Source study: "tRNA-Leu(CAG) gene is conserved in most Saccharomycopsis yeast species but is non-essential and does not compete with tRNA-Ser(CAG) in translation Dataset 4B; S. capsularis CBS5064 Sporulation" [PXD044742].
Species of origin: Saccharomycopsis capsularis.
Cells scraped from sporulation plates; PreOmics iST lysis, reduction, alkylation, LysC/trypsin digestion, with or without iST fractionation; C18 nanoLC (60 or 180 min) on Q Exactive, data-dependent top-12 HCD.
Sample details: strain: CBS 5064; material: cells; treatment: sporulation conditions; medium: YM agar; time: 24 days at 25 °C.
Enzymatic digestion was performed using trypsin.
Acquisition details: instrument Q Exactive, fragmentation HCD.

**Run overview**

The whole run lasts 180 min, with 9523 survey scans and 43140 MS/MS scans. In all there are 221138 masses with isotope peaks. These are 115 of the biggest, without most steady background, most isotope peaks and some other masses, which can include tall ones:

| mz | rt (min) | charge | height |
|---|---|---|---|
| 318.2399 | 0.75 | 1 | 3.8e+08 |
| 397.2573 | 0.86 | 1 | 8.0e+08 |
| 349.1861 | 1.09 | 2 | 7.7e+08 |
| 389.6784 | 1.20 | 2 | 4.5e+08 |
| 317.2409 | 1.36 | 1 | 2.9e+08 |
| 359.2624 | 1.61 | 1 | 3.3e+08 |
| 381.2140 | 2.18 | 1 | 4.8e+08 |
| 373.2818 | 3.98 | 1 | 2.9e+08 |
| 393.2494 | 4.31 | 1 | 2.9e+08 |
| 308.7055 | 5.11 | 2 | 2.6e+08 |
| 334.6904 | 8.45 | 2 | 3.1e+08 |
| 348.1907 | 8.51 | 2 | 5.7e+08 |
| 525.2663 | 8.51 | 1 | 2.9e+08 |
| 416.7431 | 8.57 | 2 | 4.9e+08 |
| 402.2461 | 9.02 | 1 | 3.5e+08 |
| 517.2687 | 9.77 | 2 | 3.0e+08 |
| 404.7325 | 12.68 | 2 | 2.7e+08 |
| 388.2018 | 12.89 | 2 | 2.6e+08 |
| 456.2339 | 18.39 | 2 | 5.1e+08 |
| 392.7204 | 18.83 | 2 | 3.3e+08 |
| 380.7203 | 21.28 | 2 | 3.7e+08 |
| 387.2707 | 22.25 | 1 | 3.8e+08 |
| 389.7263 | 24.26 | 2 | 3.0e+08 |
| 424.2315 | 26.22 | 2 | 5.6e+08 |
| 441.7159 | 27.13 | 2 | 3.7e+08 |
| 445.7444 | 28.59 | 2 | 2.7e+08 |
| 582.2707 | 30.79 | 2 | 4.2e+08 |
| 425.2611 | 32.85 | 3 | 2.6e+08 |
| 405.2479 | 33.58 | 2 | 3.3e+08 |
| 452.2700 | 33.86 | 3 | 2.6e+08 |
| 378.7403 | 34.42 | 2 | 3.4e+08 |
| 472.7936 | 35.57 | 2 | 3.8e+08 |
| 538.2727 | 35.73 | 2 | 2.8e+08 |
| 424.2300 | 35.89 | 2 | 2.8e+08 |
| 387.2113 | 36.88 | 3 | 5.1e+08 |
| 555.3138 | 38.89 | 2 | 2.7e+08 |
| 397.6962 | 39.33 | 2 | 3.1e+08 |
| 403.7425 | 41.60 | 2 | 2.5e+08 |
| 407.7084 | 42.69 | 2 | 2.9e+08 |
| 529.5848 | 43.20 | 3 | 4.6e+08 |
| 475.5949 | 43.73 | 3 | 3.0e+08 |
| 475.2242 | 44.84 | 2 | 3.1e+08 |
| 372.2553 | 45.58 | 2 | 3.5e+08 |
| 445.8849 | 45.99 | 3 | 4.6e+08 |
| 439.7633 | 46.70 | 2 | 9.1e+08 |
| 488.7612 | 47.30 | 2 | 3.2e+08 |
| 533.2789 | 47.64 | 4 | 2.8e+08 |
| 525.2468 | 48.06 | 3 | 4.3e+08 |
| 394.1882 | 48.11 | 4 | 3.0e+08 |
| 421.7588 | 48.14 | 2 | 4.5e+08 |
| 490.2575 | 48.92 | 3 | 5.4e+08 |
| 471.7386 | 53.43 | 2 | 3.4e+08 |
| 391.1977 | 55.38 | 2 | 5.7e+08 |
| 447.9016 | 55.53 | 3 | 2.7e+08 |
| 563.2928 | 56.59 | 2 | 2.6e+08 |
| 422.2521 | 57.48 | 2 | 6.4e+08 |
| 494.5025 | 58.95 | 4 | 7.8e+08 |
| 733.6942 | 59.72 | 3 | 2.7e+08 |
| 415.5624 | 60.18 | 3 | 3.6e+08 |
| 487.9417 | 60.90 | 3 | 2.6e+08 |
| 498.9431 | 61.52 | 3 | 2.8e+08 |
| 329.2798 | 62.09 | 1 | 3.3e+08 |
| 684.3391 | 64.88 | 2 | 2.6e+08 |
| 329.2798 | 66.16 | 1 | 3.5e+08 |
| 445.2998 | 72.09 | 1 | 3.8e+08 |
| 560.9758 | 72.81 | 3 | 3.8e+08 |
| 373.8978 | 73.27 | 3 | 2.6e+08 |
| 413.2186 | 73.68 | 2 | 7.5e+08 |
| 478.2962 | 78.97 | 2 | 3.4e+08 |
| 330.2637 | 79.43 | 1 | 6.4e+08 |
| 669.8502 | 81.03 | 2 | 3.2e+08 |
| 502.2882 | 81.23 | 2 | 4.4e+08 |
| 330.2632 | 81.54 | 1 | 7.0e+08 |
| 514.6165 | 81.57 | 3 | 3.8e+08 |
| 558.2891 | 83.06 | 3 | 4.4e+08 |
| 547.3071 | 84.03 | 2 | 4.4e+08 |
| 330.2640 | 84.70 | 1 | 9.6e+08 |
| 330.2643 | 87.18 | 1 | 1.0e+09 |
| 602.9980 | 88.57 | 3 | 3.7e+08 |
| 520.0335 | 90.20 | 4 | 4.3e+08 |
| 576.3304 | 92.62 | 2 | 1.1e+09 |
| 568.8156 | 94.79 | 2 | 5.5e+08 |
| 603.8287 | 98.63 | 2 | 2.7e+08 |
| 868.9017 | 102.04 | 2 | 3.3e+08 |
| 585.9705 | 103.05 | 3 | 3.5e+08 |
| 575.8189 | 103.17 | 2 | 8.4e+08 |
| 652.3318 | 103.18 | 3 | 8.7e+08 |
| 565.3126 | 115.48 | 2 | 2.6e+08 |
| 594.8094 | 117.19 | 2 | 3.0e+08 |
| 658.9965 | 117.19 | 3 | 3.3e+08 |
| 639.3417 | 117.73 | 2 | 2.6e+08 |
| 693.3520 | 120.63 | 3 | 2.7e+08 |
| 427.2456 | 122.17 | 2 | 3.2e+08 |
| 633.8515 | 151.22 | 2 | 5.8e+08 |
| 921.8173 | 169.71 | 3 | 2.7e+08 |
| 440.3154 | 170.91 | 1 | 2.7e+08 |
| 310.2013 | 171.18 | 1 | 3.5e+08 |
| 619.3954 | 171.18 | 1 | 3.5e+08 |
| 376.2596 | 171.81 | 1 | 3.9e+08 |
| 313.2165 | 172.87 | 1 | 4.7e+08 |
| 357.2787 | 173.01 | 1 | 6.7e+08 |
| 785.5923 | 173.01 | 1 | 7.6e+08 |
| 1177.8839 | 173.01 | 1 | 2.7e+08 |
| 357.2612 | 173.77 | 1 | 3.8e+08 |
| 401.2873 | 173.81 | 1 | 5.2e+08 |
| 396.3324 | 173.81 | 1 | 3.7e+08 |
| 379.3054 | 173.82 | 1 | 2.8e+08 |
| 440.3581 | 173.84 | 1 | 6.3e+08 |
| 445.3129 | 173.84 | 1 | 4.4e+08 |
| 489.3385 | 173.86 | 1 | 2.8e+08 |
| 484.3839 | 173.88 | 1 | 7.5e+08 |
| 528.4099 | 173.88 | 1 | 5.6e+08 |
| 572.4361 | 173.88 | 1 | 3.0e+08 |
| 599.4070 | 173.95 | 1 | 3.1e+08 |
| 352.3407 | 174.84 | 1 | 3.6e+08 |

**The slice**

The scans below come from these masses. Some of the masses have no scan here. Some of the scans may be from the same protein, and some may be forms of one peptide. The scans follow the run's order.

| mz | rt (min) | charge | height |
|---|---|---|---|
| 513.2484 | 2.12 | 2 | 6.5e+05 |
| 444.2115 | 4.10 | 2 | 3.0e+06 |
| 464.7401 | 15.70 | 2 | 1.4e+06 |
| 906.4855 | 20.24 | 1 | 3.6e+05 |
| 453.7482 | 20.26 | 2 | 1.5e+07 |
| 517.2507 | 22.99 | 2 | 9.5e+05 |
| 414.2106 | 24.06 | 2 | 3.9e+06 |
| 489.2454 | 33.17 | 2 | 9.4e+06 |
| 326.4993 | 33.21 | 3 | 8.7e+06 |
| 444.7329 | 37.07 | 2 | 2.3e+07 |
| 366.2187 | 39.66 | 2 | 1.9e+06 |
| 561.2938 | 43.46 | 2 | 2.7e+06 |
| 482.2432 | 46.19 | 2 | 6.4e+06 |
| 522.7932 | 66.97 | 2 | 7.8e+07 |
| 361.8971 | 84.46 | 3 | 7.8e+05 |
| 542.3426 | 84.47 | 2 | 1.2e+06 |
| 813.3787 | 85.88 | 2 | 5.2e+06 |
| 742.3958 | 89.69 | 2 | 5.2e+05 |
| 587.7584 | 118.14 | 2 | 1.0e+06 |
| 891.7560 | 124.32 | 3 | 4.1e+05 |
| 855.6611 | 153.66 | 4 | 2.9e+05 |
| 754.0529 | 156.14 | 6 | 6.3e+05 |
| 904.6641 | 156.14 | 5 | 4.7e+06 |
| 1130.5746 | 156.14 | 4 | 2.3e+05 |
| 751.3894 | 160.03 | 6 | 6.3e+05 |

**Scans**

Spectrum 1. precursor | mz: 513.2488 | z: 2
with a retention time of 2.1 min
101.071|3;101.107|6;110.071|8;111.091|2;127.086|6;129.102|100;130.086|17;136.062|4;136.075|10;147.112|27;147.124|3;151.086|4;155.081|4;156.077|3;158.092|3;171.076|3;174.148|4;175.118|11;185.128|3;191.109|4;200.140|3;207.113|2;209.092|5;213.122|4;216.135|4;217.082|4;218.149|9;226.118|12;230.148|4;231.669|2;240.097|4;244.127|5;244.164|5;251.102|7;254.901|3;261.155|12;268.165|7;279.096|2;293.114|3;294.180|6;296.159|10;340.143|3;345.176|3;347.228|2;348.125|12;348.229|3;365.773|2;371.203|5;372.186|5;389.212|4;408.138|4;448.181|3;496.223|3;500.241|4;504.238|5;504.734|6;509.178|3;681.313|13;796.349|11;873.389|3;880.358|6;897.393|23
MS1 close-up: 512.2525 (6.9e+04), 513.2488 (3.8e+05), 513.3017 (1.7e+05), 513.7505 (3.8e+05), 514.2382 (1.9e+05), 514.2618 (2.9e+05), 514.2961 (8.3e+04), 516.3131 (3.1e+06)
Rank 1: KTDYEQNK
Certainty: 0.99
Source protein: Amphiphysin-like protein (DASC09_002720, A0AAV5QE55, Saccharomycopsis crataegensis)
Fragment ions: 101.071 = immonium Q | 101.107 = a1 | 129.102 = y1-H2O | 130.086 = y1-NH3 | 136.075 = immonium Y | 147.112 = y1 | 213.122 = b2-NH3 | 230.148 = b2 | 244.127 = y2-NH3 | 261.155 = y2 | 345.176 = b3 | 371.203 = y3-H2O | 372.186 = y3-NH3 | 389.212 = y3 | 408.138 = internal DYE | 500.241 = y4-H2O | 504.238 = p-H2O²⁺ | 504.734 = p-NH3²⁺ | 681.313 = y5 | 796.349 = y6 | 880.358 = y7-NH3 | 897.393 = y7

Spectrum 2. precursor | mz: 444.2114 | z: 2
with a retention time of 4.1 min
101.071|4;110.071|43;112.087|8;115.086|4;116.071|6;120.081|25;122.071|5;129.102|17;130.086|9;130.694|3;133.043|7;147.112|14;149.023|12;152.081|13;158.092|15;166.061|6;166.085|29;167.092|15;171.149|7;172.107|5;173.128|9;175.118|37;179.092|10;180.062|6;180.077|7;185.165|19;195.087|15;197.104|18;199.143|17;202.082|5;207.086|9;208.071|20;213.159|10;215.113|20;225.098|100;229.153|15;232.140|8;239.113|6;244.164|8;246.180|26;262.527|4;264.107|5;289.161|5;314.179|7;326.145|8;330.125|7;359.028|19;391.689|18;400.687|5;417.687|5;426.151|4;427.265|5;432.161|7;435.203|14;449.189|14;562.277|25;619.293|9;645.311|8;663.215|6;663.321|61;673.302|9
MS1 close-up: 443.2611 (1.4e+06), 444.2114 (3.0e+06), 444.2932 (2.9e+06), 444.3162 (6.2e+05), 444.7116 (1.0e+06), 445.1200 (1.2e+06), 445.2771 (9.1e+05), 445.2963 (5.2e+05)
Rank 1: SHTLC(+57.02)NR
Certainty: 0.99
Source protein: Ribosomal protein L37 (DASC09_050260, A0AAV5QT46, Saccharomycopsis crataegensis)
Fragment ions: 110.071 = immonium H | 112.087 = immonium R-NH3 | 133.043 = immonium C(cam) | 158.092 = y1-NH3 | 175.118 = y1 | 197.104 = a2 | 207.086 = b2-H2O | 225.098 = b2 | 239.113 = internal HT | 289.161 = y2 | 326.145 = b3 | 391.689 = y6-H2O²⁺ | 432.161 = y3-NH3 | 435.203 = p-H2O²⁺ | 449.189 = y3 | 562.277 = y4 | 645.311 = y5-H2O | 663.321 = y5

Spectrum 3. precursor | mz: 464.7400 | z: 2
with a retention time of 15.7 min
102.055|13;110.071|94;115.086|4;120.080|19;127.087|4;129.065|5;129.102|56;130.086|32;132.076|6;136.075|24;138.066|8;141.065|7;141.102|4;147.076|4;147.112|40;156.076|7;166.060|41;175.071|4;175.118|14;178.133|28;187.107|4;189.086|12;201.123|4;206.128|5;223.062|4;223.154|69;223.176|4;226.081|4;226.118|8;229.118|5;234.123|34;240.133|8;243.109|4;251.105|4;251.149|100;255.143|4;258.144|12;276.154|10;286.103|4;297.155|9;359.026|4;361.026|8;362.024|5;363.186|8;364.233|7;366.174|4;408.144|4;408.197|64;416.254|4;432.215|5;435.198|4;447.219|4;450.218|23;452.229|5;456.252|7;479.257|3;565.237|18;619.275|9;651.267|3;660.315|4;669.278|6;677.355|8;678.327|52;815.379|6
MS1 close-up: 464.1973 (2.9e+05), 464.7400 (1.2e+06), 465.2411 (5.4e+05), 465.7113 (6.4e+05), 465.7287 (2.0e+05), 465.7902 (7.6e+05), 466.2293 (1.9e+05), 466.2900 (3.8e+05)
Rank 1: LHLDSSEK
Certainty: 0.99
Source protein: Oxysterol-binding protein related protein (DASC09_052910, A0AAV5QTU9, Saccharomycopsis crataegensis)
Fragment ions: 102.055 = immonium E | 110.071 = immonium H | 129.102 = y1-H2O | 130.086 = y1-NH3 | 147.076 = internal SS-CO | 147.112 = y1 | 175.071 = internal SS | 201.123 = internal LD-CO | 223.154 = a2 | 229.118 = internal LD | 240.133 = b4²⁺ | 251.149 = b2 | 258.144 = y2-H2O | 276.154 = y2 | 363.186 = y3 | 364.233 = b3 | 366.174 = internal HLD | 408.197 = y7²⁺ | 450.218 = y4 | 479.257 = b4 | 660.315 = y6-H2O | 678.327 = y6 | 815.379 = y7

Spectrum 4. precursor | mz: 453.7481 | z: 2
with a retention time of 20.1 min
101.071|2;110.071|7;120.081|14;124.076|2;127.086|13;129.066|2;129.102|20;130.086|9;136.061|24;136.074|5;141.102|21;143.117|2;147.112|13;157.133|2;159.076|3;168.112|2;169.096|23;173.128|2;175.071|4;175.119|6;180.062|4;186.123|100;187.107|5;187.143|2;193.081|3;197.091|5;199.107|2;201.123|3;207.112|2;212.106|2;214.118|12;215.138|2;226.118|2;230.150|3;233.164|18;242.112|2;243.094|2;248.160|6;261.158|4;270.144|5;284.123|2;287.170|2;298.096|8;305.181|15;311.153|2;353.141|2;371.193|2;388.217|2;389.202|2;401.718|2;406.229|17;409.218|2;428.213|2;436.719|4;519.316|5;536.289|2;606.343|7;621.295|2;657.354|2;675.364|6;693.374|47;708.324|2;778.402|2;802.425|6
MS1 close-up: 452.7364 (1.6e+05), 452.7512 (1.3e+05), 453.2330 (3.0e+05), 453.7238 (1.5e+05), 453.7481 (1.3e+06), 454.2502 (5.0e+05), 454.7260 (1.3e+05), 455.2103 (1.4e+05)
Rank 1: NVSSLTGTK
Certainty: 0.99
Source protein: Prohibitin (DASC09_060330, A0AAV5QVF0, Saccharomycopsis crataegensis)
Fragment ions: 129.102 = y1-H2O | 130.086 = y1-NH3 | 147.112 = y1 | 159.076 = internal TG | 169.096 = internal VS-H2O | 173.128 = internal SL-CO | 175.071 = internal SS | 186.123 = a2 | 187.107 = internal VS | 187.143 = internal LT-CO | 197.091 = b2-NH3 | 201.123 = internal SL | 214.118 = b2 | 215.138 = internal LT | 230.150 = y2-H2O | 248.160 = y2 | 284.123 = b3-NH3 | 287.170 = y3-H2O | 305.181 = y3 | 388.217 = y4-H2O | 389.202 = y4-NH3 | 406.229 = y4 | 519.316 = y5 | 606.343 = y6 | 675.364 = y7-H2O | 693.374 = y7

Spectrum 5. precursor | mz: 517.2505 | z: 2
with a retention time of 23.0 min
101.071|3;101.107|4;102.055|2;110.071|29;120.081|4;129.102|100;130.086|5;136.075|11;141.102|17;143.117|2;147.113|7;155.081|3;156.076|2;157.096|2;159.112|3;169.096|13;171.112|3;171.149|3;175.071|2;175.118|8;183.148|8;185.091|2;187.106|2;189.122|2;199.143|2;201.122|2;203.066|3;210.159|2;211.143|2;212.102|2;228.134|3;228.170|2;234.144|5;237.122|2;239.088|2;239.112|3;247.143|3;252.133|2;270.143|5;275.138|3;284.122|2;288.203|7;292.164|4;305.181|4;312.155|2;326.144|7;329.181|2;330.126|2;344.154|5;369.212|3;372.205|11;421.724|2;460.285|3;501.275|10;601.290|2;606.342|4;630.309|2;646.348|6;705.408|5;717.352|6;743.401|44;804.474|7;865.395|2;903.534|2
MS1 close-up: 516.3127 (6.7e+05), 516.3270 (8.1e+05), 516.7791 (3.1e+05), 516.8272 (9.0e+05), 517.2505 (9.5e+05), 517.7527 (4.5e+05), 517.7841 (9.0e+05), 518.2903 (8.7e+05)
Rank 1: not identified

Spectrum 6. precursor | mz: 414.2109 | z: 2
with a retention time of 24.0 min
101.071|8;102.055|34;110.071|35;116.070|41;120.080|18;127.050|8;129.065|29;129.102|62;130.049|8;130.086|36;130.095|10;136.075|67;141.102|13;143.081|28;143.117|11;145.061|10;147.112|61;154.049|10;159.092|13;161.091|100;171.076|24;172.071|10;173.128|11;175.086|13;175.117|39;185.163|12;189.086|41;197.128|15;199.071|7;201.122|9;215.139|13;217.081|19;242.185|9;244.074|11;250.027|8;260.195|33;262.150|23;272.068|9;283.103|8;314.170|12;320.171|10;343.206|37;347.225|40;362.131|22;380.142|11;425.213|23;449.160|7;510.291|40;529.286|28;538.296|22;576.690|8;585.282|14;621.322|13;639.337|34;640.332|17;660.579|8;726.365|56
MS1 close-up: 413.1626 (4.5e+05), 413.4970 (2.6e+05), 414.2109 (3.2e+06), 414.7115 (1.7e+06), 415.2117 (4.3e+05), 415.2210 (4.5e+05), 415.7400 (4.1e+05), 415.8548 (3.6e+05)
Rank 1: TSEYSLK
Certainty: 0.99
Source protein: DNA sliding clamp PCNA (DASC09_031400, A0AAV5QLI2, Saccharomycopsis crataegensis)
Fragment ions: 102.055 = immonium E | 129.102 = y1-H2O | 130.086 = y1-NH3 | 136.075 = immonium Y | 147.112 = y1 | 161.091 = a2 | 171.076 = b2-H2O | 173.128 = internal SL-CO | 189.086 = b2 | 199.071 = internal SE-H2O | 201.122 = internal SL | 217.081 = internal SE | 242.185 = y2-H2O | 260.195 = y2 | 320.171 = y5²⁺ | 347.225 = y3 | 362.131 = internal SEY-H2O | 380.142 = internal SEY | 510.291 = y4 | 621.322 = y5-H2O | 639.337 = y5 | 726.365 = y6

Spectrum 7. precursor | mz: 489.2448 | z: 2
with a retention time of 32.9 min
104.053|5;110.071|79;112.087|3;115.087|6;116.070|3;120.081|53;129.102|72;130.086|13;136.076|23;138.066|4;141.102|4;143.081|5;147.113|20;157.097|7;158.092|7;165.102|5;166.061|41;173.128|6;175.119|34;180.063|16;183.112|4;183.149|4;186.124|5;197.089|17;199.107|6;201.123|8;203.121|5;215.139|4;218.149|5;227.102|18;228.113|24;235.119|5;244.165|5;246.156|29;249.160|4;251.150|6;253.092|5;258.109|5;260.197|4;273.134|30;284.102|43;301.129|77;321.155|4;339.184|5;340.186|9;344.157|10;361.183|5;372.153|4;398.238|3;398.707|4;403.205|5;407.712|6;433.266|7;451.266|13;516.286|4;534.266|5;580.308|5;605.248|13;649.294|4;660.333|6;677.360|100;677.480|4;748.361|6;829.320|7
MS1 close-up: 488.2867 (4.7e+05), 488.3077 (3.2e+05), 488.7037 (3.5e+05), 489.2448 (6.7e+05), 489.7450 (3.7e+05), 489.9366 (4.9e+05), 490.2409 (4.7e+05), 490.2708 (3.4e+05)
Rank 1: YHPELYR
Certainty: 0.95
Source protein: Fimbrin (DASC09_036160, A0AAV5QNU2, Saccharomycopsis crataegensis)
Fragment ions: 110.071 = immonium H | 112.087 = immonium R-NH3 | 136.076 = immonium Y | 158.092 = y1-NH3 | 175.119 = y1 | 199.107 = internal PE-CO | 227.102 = internal PE | 235.119 = internal HP | 273.134 = a2 | 301.129 = b2 | 321.155 = y2-NH3 | 339.184 = y5²⁺ | 340.186 = internal PEL | 398.707 = y6-H2O²⁺ | 407.712 = y6²⁺ | 451.266 = y3 | 580.308 = y4 | 660.333 = y5-NH3 | 677.360 = y5

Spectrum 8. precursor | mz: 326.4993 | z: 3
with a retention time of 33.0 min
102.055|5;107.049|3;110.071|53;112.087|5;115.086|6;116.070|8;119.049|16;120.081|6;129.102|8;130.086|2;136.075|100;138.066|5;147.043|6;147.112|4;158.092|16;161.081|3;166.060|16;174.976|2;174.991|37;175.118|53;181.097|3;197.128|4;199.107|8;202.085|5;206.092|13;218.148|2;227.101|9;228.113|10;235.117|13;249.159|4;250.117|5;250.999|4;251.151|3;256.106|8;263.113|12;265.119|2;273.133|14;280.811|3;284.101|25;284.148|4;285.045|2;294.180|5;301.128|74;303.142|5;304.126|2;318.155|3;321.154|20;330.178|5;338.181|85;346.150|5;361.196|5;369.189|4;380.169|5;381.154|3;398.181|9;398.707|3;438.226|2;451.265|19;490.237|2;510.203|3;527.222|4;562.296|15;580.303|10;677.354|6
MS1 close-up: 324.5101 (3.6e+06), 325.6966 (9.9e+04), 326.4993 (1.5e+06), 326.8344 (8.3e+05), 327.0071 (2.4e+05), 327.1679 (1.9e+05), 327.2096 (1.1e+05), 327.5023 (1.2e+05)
Same neutral mass as scan 7, at another charge and at about the same time. The peaks in common include scan 7's b2, y1, y3, y4 and y5.
Rank 1: YHPELYR
Certainty: 0.99
Source protein: Fimbrin (DASC09_036160, A0AAV5QNU2, Saccharomycopsis crataegensis)
Fragment ions: 102.055 = immonium E | 110.071 = immonium H | 112.087 = immonium R-NH3 | 136.075 = immonium Y | 158.092 = y1-NH3 | 161.081 = y2-NH3²⁺ | 175.118 = y1 | 199.107 = internal PE-CO | 227.101 = internal PE | 235.117 = internal HP | 273.133 = a2 | 301.128 = b2 | 321.154 = y2-NH3 | 330.178 = y5-H2O²⁺ | 338.181 = y2 | 380.169 = b3-H2O | 398.181 = b3 | 398.707 = y6-H2O²⁺ | 451.265 = y3 | 527.222 = b4 | 562.296 = y4-H2O | 580.303 = y4 | 677.354 = y5

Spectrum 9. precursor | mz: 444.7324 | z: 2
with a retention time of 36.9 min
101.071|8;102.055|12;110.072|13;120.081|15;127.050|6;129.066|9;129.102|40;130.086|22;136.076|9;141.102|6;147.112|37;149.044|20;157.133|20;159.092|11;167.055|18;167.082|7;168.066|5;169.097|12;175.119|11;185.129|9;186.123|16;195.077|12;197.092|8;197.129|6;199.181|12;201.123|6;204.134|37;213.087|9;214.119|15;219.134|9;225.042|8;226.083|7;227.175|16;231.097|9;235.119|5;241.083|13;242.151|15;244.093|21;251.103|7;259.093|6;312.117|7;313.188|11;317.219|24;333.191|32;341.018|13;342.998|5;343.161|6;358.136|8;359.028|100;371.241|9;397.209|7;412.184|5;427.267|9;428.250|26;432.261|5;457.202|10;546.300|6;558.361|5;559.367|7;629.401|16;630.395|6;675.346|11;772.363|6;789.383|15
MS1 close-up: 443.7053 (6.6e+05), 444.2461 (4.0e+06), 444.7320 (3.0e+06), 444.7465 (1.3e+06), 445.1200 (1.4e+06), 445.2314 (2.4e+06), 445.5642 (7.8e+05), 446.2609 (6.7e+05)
Rank 1: VNENVWK
Certainty: 0.99
Source protein: Phosphoenolpyruvate carboxykinase (ATP) (DASC09_025290, A0AAV5QL92, Saccharomycopsis crataegensis)
Fragment ions: 102.055 = immonium E | 129.102 = y1-H2O | 130.086 = y1-NH3 | 147.112 = y1 | 159.092 = immonium W | 186.123 = a2 | 197.092 = b2-NH3 | 214.119 = b2 | 333.191 = y2 | 343.161 = b3 | 358.136 = internal NEN | 432.261 = y3 | 457.202 = b4 | 546.300 = y4 | 675.346 = y5 | 772.363 = y6-NH3 | 789.383 = y6

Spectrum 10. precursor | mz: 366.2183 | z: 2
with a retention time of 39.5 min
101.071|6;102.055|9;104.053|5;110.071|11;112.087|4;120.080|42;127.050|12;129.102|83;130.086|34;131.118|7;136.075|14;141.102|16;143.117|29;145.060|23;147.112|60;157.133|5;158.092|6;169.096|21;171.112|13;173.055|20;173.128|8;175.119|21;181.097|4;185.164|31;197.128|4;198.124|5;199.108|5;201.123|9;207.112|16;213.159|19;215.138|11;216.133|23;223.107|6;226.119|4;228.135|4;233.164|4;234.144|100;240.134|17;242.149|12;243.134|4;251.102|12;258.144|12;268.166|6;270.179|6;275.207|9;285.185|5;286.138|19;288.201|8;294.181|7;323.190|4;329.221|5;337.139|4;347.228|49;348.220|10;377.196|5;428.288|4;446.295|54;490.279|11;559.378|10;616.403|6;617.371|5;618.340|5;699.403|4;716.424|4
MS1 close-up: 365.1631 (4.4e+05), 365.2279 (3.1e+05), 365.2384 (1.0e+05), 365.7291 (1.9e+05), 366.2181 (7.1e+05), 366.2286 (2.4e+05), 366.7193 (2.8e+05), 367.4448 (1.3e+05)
Rank 1: DGLVLSK
Certainty: 0.95
Source protein: Fimbrin (DASC09_036160, A0AAV5QNU2, Saccharomycopsis crataegensis)
Fragment ions: 129.102 = y1-H2O | 130.086 = y1-NH3 | 143.117 = internal GL-CO | 145.060 = a2 | 147.112 = y1 | 171.112 = internal GL | 173.055 = b2 | 173.128 = internal LS-CO | 185.164 = internal LV-CO | 201.123 = internal LS | 213.159 = internal LV | 215.138 = y4-NH3²⁺ | 216.133 = y2-H2O | 234.144 = y2 | 258.144 = a3 | 270.179 = internal GLV | 286.138 = b3 | 329.221 = y3-H2O | 347.228 = y3 | 428.288 = y4-H2O | 446.295 = y4 | 559.378 = y5 | 616.403 = y6

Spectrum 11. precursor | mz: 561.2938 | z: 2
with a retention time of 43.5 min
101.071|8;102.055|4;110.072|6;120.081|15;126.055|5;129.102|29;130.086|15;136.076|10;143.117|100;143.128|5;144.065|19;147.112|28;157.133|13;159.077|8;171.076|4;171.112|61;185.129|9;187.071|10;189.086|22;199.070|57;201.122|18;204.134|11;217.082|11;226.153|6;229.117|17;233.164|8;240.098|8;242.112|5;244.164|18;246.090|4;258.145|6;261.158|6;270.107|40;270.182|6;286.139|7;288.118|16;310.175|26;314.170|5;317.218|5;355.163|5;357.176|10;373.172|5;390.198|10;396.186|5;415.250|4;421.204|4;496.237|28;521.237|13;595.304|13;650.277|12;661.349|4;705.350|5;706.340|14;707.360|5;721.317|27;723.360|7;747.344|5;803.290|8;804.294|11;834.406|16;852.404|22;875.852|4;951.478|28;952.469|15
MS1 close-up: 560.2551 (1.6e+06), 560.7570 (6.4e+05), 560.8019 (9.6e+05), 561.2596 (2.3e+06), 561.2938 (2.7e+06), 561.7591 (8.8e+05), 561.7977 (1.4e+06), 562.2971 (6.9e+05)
Rank 1: unidentified

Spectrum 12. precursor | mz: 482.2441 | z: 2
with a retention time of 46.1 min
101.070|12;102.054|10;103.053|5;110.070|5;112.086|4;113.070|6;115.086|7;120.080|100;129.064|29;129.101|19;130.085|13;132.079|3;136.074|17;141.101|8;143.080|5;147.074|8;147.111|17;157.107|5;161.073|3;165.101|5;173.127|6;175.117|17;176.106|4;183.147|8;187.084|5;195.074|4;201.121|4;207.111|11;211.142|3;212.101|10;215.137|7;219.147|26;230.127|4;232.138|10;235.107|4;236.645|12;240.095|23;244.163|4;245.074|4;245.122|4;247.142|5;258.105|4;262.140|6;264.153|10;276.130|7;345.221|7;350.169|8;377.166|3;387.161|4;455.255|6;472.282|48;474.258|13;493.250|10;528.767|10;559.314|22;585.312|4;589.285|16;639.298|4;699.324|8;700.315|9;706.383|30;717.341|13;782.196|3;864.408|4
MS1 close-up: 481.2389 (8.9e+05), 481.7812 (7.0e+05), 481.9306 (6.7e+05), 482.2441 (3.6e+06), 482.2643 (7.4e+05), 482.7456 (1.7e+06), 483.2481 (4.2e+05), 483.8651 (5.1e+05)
Rank 1: VFQDEIGR
Certainty: 0.90
Source protein: Eukaryotic translation initiation factor 3 subunit I (TIF34, A0AAV5QF66, Saccharomycopsis crataegensis)
Fragment ions: 101.070 = immonium Q | 102.054 = immonium E | 112.086 = immonium R-NH3 | 120.080 = immonium F | 157.107 = y1-H2O | 175.117 = y1 | 219.147 = a2 | 232.138 = y2 | 247.142 = b2 | 345.221 = y3 | 350.169 = y6-H2O²⁺ | 474.258 = y4 | 589.285 = y5 | 699.324 = y6-H2O | 700.315 = y6-NH3 | 717.341 = y6 | 864.408 = y7

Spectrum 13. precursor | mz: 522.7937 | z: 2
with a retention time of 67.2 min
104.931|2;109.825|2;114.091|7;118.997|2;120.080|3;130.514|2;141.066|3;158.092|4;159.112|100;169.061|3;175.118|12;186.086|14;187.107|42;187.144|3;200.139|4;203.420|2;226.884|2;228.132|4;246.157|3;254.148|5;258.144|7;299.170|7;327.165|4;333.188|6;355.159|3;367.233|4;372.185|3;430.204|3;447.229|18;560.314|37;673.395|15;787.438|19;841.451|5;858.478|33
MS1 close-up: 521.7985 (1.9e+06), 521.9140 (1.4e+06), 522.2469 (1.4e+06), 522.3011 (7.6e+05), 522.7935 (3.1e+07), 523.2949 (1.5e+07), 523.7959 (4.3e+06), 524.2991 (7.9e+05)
Rank 1: no peptide assigned

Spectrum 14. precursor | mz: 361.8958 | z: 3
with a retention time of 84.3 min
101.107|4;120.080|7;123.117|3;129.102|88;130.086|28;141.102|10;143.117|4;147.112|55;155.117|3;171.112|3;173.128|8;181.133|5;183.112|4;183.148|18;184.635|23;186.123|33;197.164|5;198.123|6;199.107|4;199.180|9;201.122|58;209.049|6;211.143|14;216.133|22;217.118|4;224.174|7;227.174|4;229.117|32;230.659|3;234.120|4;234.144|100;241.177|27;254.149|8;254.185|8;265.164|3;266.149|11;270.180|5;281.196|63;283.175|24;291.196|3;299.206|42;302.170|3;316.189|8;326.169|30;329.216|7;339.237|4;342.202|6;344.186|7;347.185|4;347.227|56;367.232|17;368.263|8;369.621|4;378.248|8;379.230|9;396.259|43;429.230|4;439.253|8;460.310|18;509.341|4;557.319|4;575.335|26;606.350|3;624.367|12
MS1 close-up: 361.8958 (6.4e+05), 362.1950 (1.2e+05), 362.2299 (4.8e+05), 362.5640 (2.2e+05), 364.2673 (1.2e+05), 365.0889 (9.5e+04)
Rank 1: GKLPVEIISK
Certainty: 0.99
Source protein: Oxysterol-binding protein related protein (DASC09_052910, A0AAV5QTU9, Saccharomycopsis crataegensis)
Fragment ions: 101.107 = immonium K | 129.102 = y1-H2O | 130.086 = y1-NH3 | 141.102 = b3-H2O²⁺ | 147.112 = y1 | 173.128 = internal IS-CO | 183.112 = internal IS-H2O | 183.148 = internal LP-CO | 186.123 = b2 | 199.180 = internal II-CO | 201.122 = internal IS | 211.143 = internal LP | 216.133 = y2-H2O | 217.118 = y2-NH3 | 227.174 = internal II | 229.117 = internal VE | 230.659 = y4²⁺ | 234.144 = y2 | 281.196 = b3-H2O | 299.206 = b3 | 326.169 = internal PVE | 329.216 = y3-H2O | 339.237 = internal KLP | 342.202 = internal VEI | 347.227 = y3 | 368.263 = a4 | 378.248 = b4-H2O | 379.230 = b4-NH3 | 396.259 = b4 | 439.253 = internal LPVE | 460.310 = y4 | 624.367 = b6

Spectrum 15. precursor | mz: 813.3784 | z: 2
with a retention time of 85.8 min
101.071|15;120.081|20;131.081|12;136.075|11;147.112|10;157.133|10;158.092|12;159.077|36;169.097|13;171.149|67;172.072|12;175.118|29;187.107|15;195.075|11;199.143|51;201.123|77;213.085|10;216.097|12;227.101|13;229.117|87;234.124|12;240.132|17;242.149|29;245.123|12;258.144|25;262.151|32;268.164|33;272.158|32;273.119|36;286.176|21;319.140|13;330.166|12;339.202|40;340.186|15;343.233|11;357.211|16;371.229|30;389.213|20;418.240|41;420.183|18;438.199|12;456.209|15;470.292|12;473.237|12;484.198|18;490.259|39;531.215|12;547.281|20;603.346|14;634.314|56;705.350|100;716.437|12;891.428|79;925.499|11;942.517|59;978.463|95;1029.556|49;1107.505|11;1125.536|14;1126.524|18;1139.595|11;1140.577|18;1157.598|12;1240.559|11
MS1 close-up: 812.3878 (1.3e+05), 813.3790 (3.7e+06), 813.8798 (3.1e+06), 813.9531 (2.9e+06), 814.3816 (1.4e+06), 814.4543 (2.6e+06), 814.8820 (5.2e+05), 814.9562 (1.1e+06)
Rank 1: VETGNFSWASEGVSR
Certainty: 0.99
Source protein: 40S ribosomal protein S8 (DASC09_035480, A0AAV5QPY6, Saccharomycopsis crataegensis)
Fragment ions: 120.081 = immonium F | 131.081 = internal TG-CO | 158.092 = y1-NH3 | 159.077 = internal TG | 169.097 = internal VS-H2O | 172.072 = internal GN | 175.118 = y1 | 187.107 = internal VS | 201.123 = a2 | 229.117 = b2 | 245.123 = y2-NH3 | 262.151 = y2 | 273.119 = internal TGN | 319.140 = internal GNF | 330.166 = b3 | 418.240 = y4 | 484.198 = b5-NH3 | 547.281 = y5 | 634.314 = y6 | 705.350 = y7 | 891.428 = y8 | 978.463 = y9 | 1125.536 = y10

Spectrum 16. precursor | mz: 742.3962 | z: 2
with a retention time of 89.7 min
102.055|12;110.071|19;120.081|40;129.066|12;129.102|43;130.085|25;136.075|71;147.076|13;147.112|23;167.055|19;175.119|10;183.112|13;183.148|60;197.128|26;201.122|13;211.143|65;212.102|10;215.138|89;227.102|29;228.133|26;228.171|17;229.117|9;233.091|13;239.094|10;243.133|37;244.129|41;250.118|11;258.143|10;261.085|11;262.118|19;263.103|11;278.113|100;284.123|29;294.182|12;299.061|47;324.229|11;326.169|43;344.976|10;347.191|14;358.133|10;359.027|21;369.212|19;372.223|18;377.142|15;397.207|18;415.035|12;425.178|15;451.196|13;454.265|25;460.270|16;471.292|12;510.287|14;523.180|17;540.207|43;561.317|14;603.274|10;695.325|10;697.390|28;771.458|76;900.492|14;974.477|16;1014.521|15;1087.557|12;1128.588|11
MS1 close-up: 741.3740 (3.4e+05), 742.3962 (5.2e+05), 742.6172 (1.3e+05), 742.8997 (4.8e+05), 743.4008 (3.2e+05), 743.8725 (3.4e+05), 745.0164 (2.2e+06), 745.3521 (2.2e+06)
Rank 1: EILNNEPLTLAEK
Certainty: 0.99
Source protein: Aconitate hydratase, mitochondrial (DASC09_047590, A0AAV5QRQ2, Saccharomycopsis crataegensis)
Fragment ions: 102.055 = a1 | 129.102 = y1-H2O | 130.085 = y1-NH3 | 147.112 = y1 | 215.138 = a2 | 243.133 = b2 | 258.143 = y2-H2O | 347.191 = y3 | 358.133 = internal NNE | 460.270 = y4 | 561.317 = y5 | 695.325 = b6-H2O | 771.458 = y7 | 900.492 = y8 | 1128.588 = y10

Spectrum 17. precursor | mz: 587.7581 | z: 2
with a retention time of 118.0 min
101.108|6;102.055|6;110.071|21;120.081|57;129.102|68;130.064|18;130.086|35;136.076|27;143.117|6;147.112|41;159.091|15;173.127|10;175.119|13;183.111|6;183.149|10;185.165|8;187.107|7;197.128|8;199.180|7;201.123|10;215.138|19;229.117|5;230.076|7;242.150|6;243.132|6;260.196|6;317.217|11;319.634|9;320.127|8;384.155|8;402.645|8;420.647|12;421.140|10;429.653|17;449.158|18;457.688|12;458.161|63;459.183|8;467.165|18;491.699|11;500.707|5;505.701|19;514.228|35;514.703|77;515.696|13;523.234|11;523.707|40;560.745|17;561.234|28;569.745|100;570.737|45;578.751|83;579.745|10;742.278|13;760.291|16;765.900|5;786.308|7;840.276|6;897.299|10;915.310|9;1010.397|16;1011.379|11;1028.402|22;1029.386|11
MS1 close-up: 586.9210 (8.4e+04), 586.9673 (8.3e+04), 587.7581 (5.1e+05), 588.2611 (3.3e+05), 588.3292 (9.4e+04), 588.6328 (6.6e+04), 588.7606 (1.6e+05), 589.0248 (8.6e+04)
Rank 1: no reliable match

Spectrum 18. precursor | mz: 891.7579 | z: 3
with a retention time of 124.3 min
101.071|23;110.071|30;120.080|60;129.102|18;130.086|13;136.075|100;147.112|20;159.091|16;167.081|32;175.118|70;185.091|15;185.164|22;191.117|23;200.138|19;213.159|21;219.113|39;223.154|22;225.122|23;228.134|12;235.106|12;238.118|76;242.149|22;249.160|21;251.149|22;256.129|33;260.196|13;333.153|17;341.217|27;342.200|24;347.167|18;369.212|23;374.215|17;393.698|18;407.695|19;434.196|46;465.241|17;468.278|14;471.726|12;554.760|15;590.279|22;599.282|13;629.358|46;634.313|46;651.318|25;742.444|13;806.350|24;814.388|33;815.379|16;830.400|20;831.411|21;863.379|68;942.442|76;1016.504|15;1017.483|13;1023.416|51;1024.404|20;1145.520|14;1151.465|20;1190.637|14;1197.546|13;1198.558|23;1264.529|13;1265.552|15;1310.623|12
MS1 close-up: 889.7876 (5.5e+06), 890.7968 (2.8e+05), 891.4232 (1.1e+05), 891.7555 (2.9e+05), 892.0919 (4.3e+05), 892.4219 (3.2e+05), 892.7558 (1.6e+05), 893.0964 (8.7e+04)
Rank 1: HVIDWYQPSAIVLQC(+57.02)GGDSLSGDR
Certainty: 0.99
Source protein: Histone deacetylase (DASC09_049990, A0AAV5QSG5, Saccharomycopsis crataegensis)
Fragment ions: 101.071 = immonium Q | 110.071 = immonium H | 136.075 = immonium Y | 159.091 = immonium W | 167.081 = internal PS-H2O | 175.118 = y1 | 185.091 = internal PS | 185.164 = internal VI-CO | 213.159 = internal VI | 238.118 = internal PSA-H2O | 242.149 = internal LQ | 256.129 = internal PSA | 341.217 = internal VLQ | 347.167 = y3 | 369.212 = internal PSAI | 407.695 = b6²⁺ | 434.196 = y4 | 465.241 = b4 | 468.278 = internal PSAIV | 471.726 = b7²⁺ | 554.760 = b9-H2O²⁺ | 590.279 = b10-H2O²⁺ | 599.282 = b10²⁺ | 634.313 = y6 | 651.318 = b5 | 806.350 = y8 | 814.388 = b6 | 863.379 = y9 | 942.442 = b7 | 1023.416 = y10 | 1151.465 = y11 | 1197.546 = b10 | 1264.529 = y12 | 1310.623 = b11

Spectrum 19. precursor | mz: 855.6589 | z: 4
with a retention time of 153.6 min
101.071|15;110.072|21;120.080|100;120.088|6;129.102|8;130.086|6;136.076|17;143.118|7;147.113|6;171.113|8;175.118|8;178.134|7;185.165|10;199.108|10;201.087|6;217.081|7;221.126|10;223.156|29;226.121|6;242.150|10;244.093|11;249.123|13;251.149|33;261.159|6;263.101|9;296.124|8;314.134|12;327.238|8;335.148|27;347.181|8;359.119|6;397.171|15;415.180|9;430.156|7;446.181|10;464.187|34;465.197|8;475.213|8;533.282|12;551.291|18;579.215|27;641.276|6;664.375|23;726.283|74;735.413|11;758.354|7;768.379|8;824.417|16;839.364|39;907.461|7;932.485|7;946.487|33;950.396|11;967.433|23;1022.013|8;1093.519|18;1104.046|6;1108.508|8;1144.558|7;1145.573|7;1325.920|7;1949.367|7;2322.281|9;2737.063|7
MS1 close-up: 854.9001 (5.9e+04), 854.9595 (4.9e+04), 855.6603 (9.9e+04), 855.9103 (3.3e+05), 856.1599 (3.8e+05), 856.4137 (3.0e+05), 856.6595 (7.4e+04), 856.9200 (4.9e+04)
Rank 1: HINSVLAGDADIGN(+0.98)RLPFPTDTFQIFDEC(+57.02)R
Certainty: 0.90
Source protein: Fimbrin (DASC09_036160, A0AAV5QNU2, Saccharomycopsis crataegensis)
Fragment ions: 101.071 = immonium Q | 110.072 = immonium H | 120.080 = immonium F | 143.118 = internal IG-CO | 171.113 = internal IG | 175.118 = y1 | 199.108 = internal PT | 217.081 = internal TD | 221.126 = internal TF-CO | 223.156 = a2 | 242.150 = internal QI | 244.093 = internal AGD | 249.123 = internal TF | 251.149 = b2 | 261.159 = internal IF | 263.101 = internal FD | 296.124 = internal PTD-H2O | 314.134 = internal PTD | 335.148 = y2 | 347.181 = b3-H2O | 359.119 = internal GDAD | 415.180 = internal DADI | 446.181 = y3-H2O | 464.187 = y3 | 465.197 = internal TDTF | 475.213 = y7-H2O²⁺ | 533.282 = b5-H2O | 551.291 = b5 | 579.215 = y4 | 664.375 = b6 | 726.283 = y5 | 735.413 = b7 | 824.417 = b16²⁺ | 839.364 = y6 | 907.461 = b9 | 946.487 = b18²⁺ | 950.396 = y7-NH3 | 967.433 = y7 | 1093.519 = b11 | 1144.558 = b22-H2O²⁺

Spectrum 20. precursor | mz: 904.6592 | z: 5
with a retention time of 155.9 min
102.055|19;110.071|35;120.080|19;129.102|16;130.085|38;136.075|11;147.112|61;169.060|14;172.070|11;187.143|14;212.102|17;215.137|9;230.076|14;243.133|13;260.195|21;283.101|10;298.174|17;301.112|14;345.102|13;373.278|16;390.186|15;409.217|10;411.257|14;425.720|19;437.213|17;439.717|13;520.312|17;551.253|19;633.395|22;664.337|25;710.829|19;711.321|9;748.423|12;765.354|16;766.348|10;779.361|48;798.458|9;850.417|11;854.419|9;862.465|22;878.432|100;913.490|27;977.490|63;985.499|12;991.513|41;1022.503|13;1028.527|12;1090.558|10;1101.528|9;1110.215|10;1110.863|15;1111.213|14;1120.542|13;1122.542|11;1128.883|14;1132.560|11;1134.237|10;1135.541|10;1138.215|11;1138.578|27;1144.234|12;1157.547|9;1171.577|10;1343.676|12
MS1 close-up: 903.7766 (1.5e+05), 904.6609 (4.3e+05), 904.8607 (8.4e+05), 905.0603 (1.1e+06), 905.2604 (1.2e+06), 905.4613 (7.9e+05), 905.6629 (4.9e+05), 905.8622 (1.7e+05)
Rank 1: no reliable match

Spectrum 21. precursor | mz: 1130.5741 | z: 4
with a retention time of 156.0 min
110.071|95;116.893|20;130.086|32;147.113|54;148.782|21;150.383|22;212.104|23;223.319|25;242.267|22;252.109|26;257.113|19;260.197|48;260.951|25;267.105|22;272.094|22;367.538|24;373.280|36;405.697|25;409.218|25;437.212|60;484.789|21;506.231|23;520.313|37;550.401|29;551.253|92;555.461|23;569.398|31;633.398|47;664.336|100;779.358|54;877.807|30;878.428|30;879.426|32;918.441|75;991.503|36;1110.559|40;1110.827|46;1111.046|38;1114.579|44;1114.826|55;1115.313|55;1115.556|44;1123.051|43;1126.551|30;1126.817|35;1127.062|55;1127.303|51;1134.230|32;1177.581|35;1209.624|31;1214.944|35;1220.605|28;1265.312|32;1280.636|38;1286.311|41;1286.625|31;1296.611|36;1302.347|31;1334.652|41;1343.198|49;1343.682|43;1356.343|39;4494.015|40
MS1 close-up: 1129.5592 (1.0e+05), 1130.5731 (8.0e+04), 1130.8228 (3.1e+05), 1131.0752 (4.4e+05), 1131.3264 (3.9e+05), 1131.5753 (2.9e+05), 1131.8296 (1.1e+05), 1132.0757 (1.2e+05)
Rank 1: LGEHNIDVLEGNE(+14.02)QFINAAKIITHPNFNGNTLD(+14.02)NDIM(+15.99)LIK
Certainty: 0.10
Other contenders: LGEHNIDVLEGNE(+14.02)QFINAAKIITHPNFNGNTLDND(+14.02)IM(+15.99)LIK (0.10); LGEHNIDVLEGNEQFINAAKIITHPNFNGNTLD(+14.02)ND(+14.02)IM(+15.99)LIK (0.10)
Source protein: Trypsin (P00761, Sus scrofa), a common contaminant, if the peptide is right
Fragment ions for the leading candidate: 110.071 = immonium H | 130.086 = y1-NH3 | 147.113 = y1 | 260.197 = y2 | 373.280 = y3 | 409.218 = a4 | 437.212 = b4 | 520.313 = y4 | 551.253 = b5 | 569.398 = y5-CH4SO | 633.398 = y5 | 664.336 = b6 | 779.358 = b7 | 878.428 = b8 | 879.426 = b8 iso1 | 991.503 = b9 | 1114.579 = p-CH4SO⁴⁺ | 1114.826 = p-CH4SO⁴⁺ iso1 | 1177.581 = b11

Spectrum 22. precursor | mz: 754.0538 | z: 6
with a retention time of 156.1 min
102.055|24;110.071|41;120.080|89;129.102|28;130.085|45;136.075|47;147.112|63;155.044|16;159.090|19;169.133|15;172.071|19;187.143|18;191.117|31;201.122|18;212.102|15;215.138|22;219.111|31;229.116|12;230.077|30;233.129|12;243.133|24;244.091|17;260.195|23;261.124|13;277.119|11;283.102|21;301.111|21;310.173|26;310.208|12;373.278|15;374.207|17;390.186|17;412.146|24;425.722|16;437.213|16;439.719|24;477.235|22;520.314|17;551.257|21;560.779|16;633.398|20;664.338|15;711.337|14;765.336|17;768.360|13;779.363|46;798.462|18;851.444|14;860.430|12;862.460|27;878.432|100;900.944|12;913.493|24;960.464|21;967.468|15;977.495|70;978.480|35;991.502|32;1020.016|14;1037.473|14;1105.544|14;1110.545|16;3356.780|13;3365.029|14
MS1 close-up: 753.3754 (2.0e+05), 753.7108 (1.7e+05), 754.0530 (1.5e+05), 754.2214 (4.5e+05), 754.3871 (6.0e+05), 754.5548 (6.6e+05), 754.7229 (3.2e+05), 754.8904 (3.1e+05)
Rank 1: none found

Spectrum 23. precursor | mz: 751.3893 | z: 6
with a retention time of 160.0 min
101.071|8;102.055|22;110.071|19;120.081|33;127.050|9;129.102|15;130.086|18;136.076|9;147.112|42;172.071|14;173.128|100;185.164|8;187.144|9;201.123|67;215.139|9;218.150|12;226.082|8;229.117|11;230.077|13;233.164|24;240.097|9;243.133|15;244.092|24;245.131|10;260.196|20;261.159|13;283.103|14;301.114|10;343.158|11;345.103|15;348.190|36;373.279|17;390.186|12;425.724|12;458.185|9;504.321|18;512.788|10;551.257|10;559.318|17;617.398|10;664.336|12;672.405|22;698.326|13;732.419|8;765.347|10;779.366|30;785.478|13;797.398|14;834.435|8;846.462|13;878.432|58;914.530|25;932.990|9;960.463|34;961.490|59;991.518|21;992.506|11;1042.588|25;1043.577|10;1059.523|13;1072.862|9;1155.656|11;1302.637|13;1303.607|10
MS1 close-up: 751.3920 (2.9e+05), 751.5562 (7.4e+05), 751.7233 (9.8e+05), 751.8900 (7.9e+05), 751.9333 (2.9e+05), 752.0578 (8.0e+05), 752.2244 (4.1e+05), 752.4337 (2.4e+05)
Rank 1: LGEHNIDVLE(+14.02)GNE(+14.02)QFINAAKIITHPNFNGNTLDNDIMLIK
Certainty: 0.15
Other contenders: LGEHNIDVLEGNE(+14.02)QFINAAK(+14.02)IITHPNFNGNTLDNDIMLIK (0.05); LGEHNIDVLE(+14.02)GNEQFINAAK(+14.02)IITHPNFNGNTLDNDIMLIK (0.05)
Source protein: Trypsin (P00761, Sus scrofa), a common contaminant, if the peptide is right
Fragment ions for the leading candidate: 101.071 = immonium Q | 102.055 = immonium E | 110.071 = immonium H | 120.081 = immonium F | 129.102 = y1-H2O | 130.086 = y1-NH3 | 147.112 = y1 | 187.144 = y3²⁺ | 260.196 = y2 | 343.158 = internal NID | 345.103 = internal DND | 373.279 = y3 | 390.186 = b7²⁺ | 458.185 = internal E(+14.02)GNE(+14.02) | 504.321 = y4 | 551.257 = b5 | 617.398 = y5 | 664.336 = b6 | 732.419 = y6 | 779.366 = b7 | 846.462 = y7 | 878.432 = b8 | 961.490 = y8 | 991.518 = b9

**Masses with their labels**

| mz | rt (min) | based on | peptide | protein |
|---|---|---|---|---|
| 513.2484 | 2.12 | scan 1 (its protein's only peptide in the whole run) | KTDYEQNK | Amphiphysin-like protein (A0AAV5QE55) (rests on one peptide) |
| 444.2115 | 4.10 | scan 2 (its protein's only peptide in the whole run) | SHTLC(+57.02)NR | Ribosomal protein L37 (A0AAV5QT46) (rests on one peptide) |
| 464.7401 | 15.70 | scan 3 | LHLDSSEK | Oxysterol-binding protein related protein (A0AAV5QTU9) |
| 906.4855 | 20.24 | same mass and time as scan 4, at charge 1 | NVSSLTGTK | Prohibitin (A0AAV5QVF0) |
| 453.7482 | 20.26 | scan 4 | NVSSLTGTK | Prohibitin (A0AAV5QVF0) |
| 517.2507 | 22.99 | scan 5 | unknown | - |
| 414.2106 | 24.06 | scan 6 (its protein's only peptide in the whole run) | TSEYSLK | DNA sliding clamp PCNA (A0AAV5QLI2) (rests on one peptide) |
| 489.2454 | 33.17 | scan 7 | YHPELYR | Fimbrin (A0AAV5QNU2) |
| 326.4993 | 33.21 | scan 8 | YHPELYR | Fimbrin (A0AAV5QNU2) |
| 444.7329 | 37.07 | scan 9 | VNENVWK | Phosphoenolpyruvate carboxykinase (ATP) (A0AAV5QL92) |
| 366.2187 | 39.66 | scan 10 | DGLVLSK | Fimbrin (A0AAV5QNU2) |
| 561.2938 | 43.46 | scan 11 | unknown | - |
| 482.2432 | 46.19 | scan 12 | VFQDEIGR | TIF34 |
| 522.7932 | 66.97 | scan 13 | unknown | - |
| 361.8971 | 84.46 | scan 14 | GKLPVEIISK | Oxysterol-binding protein related protein (A0AAV5QTU9) |
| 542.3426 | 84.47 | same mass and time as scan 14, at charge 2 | GKLPVEIISK | Oxysterol-binding protein related protein (A0AAV5QTU9) |
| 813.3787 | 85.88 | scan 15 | VETGNFSWASEGVSR | 40S ribosomal protein S8 (A0AAV5QPY6) |
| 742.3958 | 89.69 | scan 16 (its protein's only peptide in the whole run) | EILNNEPLTLAEK | Aconitate hydratase, mitochondrial (A0AAV5QRQ2) (rests on one peptide) |
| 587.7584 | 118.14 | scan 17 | unknown | - |
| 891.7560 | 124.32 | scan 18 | HVIDWYQPSAIVLQC(+57.02)GGDSLSGDR | Histone deacetylase (A0AAV5QSG5) |
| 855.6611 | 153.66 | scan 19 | HINSVLAGDADIGN(+0.98)RLPFPTDTFQIFDEC(+57.02)R | Fimbrin (A0AAV5QNU2) |
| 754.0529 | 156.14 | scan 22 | unknown | - |
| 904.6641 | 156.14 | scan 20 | unknown | - |
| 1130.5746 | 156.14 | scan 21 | LGEHNIDVLEGNE(+14.02)QFINAAKIITHPNFNGNTLD(+14.02)NDIM(+15.99)LIK (only a guess) | Trypsin (P00761) of Sus scrofa, a contaminant, if the peptide is right |
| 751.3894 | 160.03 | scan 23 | LGEHNIDVLE(+14.02)GNE(+14.02)QFINAAKIITHPNFNGNTLDNDIMLIK (only a guess) | Trypsin (P00761) of Sus scrofa, a contaminant, if the peptide is right |

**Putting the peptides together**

- Scans 3 and 14: 2 peptides of Oxysterol-binding protein related protein (DASC09_052910, A0AAV5QTU9, Saccharomycopsis crataegensis). These scans cover residues 231-240 and 338-345 of its 1298 residues.
- Scans 7, 8, 10 and 19: 3 peptides of Fimbrin (DASC09_036160, A0AAV5QNU2, Saccharomycopsis crataegensis). These scans cover residues 143-179 and 262-268 of its 637 residues.